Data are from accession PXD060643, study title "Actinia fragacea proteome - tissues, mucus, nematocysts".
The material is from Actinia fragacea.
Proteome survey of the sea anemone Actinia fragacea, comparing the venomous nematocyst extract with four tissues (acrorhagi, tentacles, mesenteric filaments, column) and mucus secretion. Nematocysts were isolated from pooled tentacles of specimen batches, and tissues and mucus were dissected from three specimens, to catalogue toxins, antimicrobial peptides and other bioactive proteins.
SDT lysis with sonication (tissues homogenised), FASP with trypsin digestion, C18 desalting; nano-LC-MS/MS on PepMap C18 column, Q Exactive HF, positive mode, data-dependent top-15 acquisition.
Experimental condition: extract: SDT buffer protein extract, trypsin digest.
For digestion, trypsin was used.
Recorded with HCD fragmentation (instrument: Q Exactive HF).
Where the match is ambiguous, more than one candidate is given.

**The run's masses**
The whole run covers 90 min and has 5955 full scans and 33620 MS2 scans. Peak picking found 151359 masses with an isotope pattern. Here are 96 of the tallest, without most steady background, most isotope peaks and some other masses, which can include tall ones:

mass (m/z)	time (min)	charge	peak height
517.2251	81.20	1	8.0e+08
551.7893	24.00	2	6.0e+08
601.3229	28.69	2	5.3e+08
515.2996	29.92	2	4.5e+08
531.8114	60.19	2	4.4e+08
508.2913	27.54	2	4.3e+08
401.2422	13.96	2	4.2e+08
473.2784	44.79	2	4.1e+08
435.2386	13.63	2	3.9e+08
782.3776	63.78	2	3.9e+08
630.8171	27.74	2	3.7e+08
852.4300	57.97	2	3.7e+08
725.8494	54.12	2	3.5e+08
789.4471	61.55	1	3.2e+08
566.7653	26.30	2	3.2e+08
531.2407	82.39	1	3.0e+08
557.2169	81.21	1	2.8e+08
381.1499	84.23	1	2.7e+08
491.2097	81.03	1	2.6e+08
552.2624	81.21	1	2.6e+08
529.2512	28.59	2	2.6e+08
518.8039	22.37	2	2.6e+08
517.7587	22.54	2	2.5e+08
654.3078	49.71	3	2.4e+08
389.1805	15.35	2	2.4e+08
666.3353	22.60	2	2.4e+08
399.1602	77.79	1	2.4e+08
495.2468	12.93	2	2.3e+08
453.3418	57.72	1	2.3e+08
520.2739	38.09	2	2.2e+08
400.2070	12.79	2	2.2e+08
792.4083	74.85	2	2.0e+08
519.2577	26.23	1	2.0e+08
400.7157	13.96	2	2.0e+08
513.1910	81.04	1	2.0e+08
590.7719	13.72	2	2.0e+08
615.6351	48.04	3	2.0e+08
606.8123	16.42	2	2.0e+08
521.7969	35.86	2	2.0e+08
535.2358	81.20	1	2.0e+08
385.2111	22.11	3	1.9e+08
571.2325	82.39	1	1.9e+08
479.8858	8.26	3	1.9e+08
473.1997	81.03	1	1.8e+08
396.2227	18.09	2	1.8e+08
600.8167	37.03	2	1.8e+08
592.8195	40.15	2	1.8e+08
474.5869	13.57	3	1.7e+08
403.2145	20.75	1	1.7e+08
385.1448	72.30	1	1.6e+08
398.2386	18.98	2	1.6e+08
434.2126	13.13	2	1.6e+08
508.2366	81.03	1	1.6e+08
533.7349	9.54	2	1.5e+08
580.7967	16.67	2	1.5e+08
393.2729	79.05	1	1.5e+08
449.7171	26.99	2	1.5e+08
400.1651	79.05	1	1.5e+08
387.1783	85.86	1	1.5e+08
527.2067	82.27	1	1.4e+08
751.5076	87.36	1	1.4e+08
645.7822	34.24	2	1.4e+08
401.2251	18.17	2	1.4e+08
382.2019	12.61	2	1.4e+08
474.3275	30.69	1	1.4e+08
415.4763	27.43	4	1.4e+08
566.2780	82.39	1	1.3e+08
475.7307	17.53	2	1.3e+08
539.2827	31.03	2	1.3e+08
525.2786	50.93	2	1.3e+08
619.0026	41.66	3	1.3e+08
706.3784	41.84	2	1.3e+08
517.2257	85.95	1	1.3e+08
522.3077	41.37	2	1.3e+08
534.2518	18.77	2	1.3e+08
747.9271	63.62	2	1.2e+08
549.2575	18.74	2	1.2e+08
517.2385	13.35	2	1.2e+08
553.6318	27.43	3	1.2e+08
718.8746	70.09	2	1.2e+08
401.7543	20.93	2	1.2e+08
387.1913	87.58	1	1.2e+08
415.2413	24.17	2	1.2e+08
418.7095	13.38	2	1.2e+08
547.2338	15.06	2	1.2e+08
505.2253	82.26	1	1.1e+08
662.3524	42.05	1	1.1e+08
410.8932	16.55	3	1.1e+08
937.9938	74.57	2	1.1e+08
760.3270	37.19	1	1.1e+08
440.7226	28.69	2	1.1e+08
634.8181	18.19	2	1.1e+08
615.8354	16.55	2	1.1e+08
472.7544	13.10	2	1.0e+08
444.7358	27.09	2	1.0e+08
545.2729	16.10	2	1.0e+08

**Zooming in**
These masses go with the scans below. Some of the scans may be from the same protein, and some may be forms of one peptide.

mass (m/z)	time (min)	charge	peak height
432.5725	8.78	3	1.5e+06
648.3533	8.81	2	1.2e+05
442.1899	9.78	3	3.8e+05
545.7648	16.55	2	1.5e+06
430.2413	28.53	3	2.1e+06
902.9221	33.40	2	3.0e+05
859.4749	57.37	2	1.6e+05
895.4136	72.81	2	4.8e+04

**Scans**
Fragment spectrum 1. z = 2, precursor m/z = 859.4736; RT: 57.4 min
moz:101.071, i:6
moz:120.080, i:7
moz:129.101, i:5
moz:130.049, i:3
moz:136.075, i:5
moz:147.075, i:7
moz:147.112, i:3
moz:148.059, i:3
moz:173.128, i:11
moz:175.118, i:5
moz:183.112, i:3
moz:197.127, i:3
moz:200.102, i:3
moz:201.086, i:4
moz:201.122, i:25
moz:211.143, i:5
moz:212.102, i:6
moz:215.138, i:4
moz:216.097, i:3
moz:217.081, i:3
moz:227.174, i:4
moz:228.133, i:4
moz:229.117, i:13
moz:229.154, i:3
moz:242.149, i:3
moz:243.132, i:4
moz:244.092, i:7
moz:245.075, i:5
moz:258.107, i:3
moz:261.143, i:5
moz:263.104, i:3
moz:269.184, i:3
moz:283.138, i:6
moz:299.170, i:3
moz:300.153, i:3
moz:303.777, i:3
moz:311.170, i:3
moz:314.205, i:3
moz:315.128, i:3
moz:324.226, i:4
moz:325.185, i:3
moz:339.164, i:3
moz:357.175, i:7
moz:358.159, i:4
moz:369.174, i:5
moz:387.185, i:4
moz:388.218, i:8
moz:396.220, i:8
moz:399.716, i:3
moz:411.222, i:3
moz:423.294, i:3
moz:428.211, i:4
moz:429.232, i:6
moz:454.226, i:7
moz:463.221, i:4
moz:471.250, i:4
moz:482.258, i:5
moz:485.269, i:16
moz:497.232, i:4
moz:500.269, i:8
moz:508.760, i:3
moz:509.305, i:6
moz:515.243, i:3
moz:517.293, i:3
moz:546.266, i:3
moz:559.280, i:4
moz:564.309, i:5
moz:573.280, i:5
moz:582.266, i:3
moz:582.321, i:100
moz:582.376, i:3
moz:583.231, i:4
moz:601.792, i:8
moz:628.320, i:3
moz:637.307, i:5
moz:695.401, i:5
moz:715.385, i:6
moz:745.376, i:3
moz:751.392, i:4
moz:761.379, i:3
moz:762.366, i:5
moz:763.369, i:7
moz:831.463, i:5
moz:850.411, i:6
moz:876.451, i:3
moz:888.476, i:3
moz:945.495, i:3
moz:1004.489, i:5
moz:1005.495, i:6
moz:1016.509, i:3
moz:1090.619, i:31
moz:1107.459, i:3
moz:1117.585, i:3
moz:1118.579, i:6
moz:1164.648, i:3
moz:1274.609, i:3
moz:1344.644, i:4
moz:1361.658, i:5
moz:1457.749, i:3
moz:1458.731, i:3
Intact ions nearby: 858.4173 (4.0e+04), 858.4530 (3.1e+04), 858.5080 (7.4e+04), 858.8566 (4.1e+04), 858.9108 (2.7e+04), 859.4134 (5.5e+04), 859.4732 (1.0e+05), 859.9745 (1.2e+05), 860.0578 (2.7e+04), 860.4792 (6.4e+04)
Fragment matches: 101.07 is immonium Q, 129.10 is y1-H2O, 147.11 is y1, 173.13 is a2, 183.11 is b2-H2O, 201.12 is b2, 283.14 is QPG internal, 299.17 is GQL internal, 300.15 is LDA internal, 314.21 is b3, 315.13 is DAQ internal, 324.23 is LLP internal, 339.16 is PPSG internal, 388.22 is y4, 396.22 is PGQL internal, 411.22 is b4-H2O, 428.21 is LDAQ internal, 429.23 is b4, 482.26 is b5-H2O, 485.27 is y5, 500.27 is b5, 509.31 is PGQLL internal, 564.31 is y6-H2O, 582.32 is y6, 628.32 is b6, 695.40 is y7, 1090.62 is y11
Best candidate: SLLDAQPGQLLPPPSGK
Reliability: 99%
Other possibilities: n/a
From: RalBP1-associated Eps domain-containing protein 1-like isoform X1 (LOC116304253, A0A6P8ISF7, Actinia tenebrosa)

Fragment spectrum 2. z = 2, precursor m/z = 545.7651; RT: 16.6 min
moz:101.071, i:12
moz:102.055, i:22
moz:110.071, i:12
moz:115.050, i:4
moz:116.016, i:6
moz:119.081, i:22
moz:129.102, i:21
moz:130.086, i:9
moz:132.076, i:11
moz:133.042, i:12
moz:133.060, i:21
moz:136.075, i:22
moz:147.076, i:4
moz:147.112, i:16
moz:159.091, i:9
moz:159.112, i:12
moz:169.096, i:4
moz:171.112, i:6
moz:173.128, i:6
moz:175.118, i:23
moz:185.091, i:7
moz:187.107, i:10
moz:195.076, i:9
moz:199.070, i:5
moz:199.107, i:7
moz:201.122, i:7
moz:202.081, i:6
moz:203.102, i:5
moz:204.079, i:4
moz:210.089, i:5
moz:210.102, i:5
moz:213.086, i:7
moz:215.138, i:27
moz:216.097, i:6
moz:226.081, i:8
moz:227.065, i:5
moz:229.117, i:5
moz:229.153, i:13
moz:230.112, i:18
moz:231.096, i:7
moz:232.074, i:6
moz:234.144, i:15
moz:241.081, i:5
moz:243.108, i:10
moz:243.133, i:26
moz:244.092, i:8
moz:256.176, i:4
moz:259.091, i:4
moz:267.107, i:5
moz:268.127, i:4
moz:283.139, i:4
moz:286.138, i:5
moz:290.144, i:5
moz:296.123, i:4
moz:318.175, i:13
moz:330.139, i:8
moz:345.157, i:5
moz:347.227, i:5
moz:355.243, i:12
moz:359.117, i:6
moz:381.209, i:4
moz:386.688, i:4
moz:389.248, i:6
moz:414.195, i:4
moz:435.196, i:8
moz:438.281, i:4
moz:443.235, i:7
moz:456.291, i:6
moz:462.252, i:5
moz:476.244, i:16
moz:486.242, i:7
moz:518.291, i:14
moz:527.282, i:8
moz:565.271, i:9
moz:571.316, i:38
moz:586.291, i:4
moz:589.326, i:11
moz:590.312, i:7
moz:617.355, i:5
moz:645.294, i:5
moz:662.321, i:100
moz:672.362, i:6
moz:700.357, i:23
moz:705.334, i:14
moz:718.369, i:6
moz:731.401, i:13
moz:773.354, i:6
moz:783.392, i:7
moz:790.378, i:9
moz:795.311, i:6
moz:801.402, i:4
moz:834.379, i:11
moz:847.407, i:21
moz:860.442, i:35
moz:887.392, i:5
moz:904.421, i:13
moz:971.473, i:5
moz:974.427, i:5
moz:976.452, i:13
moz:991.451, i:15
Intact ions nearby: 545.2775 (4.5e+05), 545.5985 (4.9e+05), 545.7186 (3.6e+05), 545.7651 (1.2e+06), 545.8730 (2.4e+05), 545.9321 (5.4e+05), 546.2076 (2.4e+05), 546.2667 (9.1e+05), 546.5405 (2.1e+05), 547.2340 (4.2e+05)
Fragment matches: 101.07 is immonium Q, 159.11 is a2, 169.10 is b2-H2O, 175.12 is y1, 187.11 is b2, 283.14 is y4^2, 290.14 is y2, 330.14 is SNQ internal, 386.69 is y6-H2O^2, 565.27 is y4, 645.29 is y5-NH3, 662.32 is y5, 773.35 is y6-NH3, 790.38 is y6, 887.39 is y7-NH3, 904.42 is y7, 974.43 is y8-NH3, 991.45 is y8
Best candidate: VSNQPFQDR
Reliability: 99%
Other possibilities: n/a
From: Stabilizer of axonemal microtubules 2-like (LOC116291529, A0A6P8HFN0, Actinia tenebrosa)

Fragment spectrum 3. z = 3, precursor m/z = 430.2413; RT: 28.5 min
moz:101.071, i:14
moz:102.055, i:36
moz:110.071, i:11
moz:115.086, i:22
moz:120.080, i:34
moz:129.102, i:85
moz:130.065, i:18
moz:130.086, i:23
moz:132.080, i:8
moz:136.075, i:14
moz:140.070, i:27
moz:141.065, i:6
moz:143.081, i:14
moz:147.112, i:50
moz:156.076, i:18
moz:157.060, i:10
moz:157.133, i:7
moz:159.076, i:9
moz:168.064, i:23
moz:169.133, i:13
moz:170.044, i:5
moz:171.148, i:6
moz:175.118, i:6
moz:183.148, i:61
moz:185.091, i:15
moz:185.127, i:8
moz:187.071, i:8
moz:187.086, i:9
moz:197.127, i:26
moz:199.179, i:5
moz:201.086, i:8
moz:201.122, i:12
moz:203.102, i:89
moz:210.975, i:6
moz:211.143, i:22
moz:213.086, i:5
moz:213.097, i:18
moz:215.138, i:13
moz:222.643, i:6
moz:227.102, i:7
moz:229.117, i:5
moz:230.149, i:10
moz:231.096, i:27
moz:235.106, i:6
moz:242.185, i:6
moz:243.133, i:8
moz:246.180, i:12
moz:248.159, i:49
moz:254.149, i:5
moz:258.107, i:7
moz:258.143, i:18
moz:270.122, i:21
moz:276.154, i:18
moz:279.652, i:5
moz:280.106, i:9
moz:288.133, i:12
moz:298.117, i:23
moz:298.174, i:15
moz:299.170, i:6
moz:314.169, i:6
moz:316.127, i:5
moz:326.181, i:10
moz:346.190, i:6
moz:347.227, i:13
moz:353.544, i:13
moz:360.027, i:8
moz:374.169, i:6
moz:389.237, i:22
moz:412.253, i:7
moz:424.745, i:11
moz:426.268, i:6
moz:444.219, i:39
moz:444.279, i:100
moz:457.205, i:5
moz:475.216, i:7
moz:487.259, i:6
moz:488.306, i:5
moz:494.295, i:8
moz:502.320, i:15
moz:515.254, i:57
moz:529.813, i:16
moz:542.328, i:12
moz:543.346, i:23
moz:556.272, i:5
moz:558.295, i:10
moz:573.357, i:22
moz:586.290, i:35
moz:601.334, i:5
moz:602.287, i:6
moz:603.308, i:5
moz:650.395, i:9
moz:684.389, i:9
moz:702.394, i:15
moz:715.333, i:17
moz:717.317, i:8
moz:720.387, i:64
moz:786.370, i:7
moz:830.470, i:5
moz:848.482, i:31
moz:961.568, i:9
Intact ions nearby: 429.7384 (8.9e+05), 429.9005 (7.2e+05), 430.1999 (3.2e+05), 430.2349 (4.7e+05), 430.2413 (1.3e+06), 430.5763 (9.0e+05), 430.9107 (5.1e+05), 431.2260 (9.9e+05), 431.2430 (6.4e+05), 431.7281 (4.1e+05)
Fragment matches: 102.06 is immonium E, 120.08 is immonium F, 129.10 is y1-H2O, 130.09 is y1-NH3, 147.11 is y1, 203.10 is a2, 213.09 is b2-H2O, 231.10 is b2, 246.18 is y2, 347.23 is y3, 353.54 is y9^3, 374.17 is PEF internal, 424.75 is y7^2, 475.22 is PEFT internal, 494.30 is y4, 529.81 is y9^2, 720.39 is y6, 830.47 is y7-H2O, 848.48 is y7, 961.57 is y8
Best candidate: TEPIKPEFTVK
Reliability: 99%
Other possibilities: n/a
From: Stabilizer of axonemal microtubules 2-like (LOC116291529, A0A6P8HFN0, Actinia tenebrosa)

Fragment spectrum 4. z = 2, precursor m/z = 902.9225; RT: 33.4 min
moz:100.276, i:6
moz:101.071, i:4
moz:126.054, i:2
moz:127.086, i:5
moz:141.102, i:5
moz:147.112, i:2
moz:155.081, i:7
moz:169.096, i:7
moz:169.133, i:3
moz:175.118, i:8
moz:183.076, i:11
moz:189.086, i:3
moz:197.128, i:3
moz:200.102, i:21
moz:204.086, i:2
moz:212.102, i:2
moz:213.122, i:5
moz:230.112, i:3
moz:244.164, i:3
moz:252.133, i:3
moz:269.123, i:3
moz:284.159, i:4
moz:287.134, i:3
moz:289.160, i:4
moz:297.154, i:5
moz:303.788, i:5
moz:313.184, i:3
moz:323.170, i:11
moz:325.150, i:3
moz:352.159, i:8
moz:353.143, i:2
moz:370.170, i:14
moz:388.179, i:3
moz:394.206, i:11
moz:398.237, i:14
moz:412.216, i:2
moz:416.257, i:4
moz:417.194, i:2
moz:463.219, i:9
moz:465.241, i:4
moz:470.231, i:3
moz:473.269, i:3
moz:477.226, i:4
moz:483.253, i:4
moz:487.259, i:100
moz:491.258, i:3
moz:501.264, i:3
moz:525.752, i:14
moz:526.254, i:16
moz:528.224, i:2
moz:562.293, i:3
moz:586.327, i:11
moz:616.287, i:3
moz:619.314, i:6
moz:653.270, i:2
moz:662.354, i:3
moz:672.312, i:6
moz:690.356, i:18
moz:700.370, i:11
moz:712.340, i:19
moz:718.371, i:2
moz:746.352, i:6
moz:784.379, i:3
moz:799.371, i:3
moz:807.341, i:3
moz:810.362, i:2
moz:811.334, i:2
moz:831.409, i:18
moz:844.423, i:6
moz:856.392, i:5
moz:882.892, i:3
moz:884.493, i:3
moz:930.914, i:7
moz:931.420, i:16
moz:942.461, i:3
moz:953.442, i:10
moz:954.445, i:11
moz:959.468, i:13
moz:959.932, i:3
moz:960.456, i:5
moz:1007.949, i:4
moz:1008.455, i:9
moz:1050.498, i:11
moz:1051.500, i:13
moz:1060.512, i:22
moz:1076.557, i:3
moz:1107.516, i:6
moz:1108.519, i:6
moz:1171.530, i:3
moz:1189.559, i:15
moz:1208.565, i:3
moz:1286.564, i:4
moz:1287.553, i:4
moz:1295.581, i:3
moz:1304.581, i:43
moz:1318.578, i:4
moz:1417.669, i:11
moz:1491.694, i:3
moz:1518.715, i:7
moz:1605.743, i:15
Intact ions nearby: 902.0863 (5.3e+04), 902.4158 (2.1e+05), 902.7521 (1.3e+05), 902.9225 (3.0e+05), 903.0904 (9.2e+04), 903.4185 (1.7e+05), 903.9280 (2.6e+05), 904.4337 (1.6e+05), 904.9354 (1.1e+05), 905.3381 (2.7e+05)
Fragment matches: none made
Best candidate: no reliable match

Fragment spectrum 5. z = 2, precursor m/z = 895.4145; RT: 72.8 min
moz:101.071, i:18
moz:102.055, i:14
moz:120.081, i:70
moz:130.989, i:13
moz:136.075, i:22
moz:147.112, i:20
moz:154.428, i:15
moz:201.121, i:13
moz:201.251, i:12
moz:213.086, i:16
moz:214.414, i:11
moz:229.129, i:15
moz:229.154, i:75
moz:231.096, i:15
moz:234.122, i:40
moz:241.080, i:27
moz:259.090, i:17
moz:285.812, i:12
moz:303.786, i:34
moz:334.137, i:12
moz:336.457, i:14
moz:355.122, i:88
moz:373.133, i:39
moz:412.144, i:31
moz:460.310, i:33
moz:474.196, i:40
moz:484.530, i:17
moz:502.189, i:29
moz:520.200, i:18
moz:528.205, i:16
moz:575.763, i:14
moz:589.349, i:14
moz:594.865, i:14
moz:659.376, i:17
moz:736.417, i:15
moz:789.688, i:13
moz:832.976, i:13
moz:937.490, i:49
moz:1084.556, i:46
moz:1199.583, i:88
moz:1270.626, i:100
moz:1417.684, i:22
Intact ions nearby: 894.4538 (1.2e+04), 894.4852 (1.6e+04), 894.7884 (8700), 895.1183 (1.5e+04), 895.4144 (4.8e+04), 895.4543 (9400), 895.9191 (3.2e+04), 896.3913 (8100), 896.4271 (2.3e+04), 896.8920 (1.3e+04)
Fragment matches: 102.06 is a1, 120.08 is immonium F, 147.11 is y1, 229.15 is y2-NH3, 231.10 is a2, 241.08 is b2-H2O, 259.09 is b2, 334.14 is FAD internal, 355.12 is b3-H2O, 373.13 is b3, 460.31 is y4, 502.19 is b4-H2O, 520.20 is b4, 589.35 is y5, 736.42 is y6, 937.49 is y8, 1084.56 is y9, 1199.58 is y10, 1270.63 is y11, 1417.68 is y12
Best candidate: EENFADFSNFETLVK
Reliability: 99%
Other possibilities: n/a
From: RalBP1-associated Eps domain-containing protein 1-like isoform X1 (LOC116304253, A0A6P8ISF7, Actinia tenebrosa)

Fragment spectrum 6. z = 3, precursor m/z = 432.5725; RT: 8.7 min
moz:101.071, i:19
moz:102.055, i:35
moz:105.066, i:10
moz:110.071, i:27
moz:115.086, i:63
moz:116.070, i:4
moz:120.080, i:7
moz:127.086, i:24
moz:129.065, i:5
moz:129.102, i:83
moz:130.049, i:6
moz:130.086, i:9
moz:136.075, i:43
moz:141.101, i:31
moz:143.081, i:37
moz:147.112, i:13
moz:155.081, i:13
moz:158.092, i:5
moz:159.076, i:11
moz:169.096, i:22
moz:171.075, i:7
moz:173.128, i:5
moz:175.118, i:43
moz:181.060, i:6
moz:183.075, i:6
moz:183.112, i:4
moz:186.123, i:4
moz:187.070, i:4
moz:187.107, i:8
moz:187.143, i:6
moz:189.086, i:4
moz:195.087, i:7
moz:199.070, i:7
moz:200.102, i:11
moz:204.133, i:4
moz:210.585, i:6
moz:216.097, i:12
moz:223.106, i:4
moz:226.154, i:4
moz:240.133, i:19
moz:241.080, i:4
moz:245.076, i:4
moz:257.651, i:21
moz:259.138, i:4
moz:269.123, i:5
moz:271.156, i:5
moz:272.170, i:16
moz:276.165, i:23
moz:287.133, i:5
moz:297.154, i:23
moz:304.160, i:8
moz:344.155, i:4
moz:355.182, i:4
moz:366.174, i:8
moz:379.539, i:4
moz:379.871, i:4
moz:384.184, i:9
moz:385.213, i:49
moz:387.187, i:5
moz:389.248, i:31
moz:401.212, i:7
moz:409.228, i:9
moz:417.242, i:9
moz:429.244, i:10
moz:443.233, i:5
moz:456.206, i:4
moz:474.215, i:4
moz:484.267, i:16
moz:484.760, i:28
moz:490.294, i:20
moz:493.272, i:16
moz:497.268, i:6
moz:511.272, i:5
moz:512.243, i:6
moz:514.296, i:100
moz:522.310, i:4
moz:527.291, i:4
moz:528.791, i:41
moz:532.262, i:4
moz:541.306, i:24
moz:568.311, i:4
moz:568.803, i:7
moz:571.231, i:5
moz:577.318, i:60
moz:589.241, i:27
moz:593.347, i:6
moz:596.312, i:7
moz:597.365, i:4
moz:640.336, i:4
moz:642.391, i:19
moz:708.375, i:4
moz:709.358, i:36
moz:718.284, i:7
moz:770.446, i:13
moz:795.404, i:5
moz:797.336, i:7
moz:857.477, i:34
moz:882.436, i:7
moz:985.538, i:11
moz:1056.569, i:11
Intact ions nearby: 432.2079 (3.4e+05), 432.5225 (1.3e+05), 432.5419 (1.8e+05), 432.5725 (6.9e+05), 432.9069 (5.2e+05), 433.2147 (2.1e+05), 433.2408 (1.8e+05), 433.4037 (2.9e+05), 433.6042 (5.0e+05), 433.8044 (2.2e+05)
Fragment matches: 101.07 is immonium Q, 102.06 is immonium E, 115.09 is a2, 143.08 is b2, 158.09 is y1-NH3, 175.12 is y1, 240.13 is b3, 257.65 is y4^2, 287.13 is y2-NH3, 297.15 is PAQ internal, 304.16 is y2, 344.16 is QSQ internal, 384.18 is PAQS internal, 385.21 is y10^3, 417.24 is y3, 429.24 is y7^2, 484.27 is y8-H2O^2, 484.76 is y8-NH3^2, 493.27 is y8^2, 497.27 is y4-NH3, 512.24 is PAQSQ internal, 514.30 is y4, 528.79 is y9^2, 568.31 is y10-H2O^2, 568.80 is y10-NH3^2, 577.32 is y10^2, 640.34 is PAQSQK internal, 642.39 is y5, 770.45 is y6, 857.48 is y7, 985.54 is y8, 1056.57 is y9
Best candidate: AAPAQSQKPLER
Reliability: 99%
Other possibilities: n/a
From: Stabilizer of axonemal microtubules 2-like (LOC116291529, A0A6P8HFN0, Actinia tenebrosa)

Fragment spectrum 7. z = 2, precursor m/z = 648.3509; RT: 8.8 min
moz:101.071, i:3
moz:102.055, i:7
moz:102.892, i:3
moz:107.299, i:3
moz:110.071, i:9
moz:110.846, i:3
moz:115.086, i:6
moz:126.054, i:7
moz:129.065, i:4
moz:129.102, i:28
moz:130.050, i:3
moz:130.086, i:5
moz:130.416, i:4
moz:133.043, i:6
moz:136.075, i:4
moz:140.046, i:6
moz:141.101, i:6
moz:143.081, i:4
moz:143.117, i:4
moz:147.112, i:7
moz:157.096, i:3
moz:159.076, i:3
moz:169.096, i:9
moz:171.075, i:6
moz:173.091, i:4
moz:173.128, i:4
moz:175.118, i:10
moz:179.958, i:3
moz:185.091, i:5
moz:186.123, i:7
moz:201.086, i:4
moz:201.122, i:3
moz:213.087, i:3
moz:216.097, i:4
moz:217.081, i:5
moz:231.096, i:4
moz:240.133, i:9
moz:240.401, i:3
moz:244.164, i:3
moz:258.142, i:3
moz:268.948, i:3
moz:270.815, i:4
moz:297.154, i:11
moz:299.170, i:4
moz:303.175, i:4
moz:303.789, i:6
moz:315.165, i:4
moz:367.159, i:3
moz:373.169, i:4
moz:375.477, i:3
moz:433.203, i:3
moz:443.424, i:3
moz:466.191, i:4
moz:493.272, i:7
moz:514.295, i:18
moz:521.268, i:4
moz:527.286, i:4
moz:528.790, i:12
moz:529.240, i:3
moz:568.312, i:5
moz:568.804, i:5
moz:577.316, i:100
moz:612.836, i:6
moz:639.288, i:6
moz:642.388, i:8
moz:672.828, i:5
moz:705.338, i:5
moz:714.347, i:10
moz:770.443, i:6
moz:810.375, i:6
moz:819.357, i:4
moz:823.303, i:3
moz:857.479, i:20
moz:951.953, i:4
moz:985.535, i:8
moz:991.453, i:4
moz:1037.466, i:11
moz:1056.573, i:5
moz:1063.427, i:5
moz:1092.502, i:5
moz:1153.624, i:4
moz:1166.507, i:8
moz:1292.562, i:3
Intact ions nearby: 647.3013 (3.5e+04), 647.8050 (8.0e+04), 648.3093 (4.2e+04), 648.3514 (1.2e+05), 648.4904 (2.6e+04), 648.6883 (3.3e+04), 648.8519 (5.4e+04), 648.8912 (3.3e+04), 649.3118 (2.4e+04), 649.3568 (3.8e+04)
The same neutral mass as scan 6, at another charge and at about the same time. The peaks in common include that scan's y5, y6, y7, y8, y8^2, y9, y9^2 and y10^2.
Fragment matches: 101.07 is immonium Q, 102.06 is immonium E, 115.09 is a2, 141.10 is AP-CO internal, 143.08 is b2, 169.10 is AP internal, 175.12 is y1, 216.10 is QS internal, 240.13 is b3, 297.15 is PAQ internal, 493.27 is y8^2, 514.30 is y4, 528.79 is y9^2, 568.31 is y10-H2O^2, 568.80 is y10-NH3^2, 577.32 is y10^2, 612.84 is y11^2, 642.39 is y5, 770.44 is y6, 857.48 is y7, 985.54 is y8, 1056.57 is y9, 1153.62 is y10
Best candidate: AAPAQSQKPLER
Reliability: 90%
Other possibilities: n/a
From: Stabilizer of axonemal microtubules 2-like (LOC116291529, A0A6P8HFN0, Actinia tenebrosa)

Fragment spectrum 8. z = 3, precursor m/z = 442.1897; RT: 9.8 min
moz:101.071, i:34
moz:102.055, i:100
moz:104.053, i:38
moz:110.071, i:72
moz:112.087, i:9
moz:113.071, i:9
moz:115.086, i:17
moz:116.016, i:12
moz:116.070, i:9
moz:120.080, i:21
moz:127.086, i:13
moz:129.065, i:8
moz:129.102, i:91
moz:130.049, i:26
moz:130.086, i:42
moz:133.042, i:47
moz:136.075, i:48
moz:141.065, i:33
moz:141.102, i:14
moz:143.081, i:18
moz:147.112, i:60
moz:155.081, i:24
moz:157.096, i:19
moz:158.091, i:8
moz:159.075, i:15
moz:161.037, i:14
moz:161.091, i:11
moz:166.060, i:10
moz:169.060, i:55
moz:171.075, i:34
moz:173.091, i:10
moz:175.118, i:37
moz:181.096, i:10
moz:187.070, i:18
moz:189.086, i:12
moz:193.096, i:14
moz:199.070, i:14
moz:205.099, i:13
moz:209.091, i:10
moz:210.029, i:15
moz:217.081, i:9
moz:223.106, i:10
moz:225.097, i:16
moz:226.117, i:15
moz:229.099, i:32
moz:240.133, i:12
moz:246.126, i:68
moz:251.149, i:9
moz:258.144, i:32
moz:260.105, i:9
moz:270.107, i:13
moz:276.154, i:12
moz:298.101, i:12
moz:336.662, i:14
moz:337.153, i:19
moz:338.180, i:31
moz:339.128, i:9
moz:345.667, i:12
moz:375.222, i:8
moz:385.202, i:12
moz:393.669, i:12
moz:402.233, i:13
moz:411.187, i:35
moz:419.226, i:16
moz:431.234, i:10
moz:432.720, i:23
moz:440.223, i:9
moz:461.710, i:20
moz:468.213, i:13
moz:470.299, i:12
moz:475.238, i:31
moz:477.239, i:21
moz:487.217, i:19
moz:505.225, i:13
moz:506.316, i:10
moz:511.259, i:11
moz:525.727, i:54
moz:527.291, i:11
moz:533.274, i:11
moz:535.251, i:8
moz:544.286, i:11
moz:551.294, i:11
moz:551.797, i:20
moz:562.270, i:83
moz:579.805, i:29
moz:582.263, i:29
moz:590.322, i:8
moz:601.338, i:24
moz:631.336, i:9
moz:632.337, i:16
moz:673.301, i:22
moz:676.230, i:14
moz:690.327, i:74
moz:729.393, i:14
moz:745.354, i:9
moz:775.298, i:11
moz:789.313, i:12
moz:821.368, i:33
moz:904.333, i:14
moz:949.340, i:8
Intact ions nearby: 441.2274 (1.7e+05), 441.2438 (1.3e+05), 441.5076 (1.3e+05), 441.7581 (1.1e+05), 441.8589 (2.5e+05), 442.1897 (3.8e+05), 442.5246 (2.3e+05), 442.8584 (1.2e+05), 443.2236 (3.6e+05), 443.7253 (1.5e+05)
Fragment matches: 101.07 is immonium Q, 102.06 is a1, 104.05 is immonium M, 110.07 is immonium H, 112.09 is immonium R-NH3, 136.08 is immonium Y, 158.09 is y1-NH3, 159.08 is a2, 169.06 is b2-H2O, 175.12 is y1, 187.07 is b2, 298.10 is b3-H2O, 336.66 is y5-H2O^2, 337.15 is y5-NH3^2, 338.18 is y2, 345.67 is y5^2, 411.19 is y6^2, 461.71 is y7^2, 475.24 is y3, 505.23 is y8^2, 562.27 is y4, 673.30 is y5-NH3, 690.33 is y5, 821.37 is y6
Best candidate: EGESTMQSHYR
Reliability: 99%
Other possibilities: n/a
From: Stabilizer of axonemal microtubules 2-like (LOC116291529, A0A6P8HFN0, Actinia tenebrosa)

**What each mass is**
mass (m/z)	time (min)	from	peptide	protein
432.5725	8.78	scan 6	AAPAQSQKPLER	Stabilizer of axonemal microtubules 2-like (A0A6P8HFN0)
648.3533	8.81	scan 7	AAPAQSQKPLER	Stabilizer of axonemal microtubules 2-like (A0A6P8HFN0)
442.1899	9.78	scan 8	EGESTMQSHYR	Stabilizer of axonemal microtubules 2-like (A0A6P8HFN0)
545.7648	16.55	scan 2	VSNQPFQDR	Stabilizer of axonemal microtubules 2-like (A0A6P8HFN0)
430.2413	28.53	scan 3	TEPIKPEFTVK	Stabilizer of axonemal microtubules 2-like (A0A6P8HFN0)
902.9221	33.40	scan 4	unknown	-
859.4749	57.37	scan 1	SLLDAQPGQLLPPPSGK	RalBP1-associated Eps domain-containing protein 1-like isoform X1 (A0A6P8ISF7)
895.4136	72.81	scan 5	EENFADFSNFETLVK	RalBP1-associated Eps domain-containing protein 1-like isoform X1 (A0A6P8ISF7)

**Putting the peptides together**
- Scans 1 and 5: 2 peptides of RalBP1-associated Eps domain-containing protein 1-like isoform X1 (LOC116304253, A0A6P8ISF7, Actinia tenebrosa). These scans cover residues 635-651 and 863-877 of its 1036 residues.
- Scans 2, 3, 6, 7 and 8: 4 peptides of Stabilizer of axonemal microtubules 2-like (LOC116291529, A0A6P8HFN0, Actinia tenebrosa). These scans cover residues 49-59, 218-229, 333-341 and 373-383 of its 466 residues.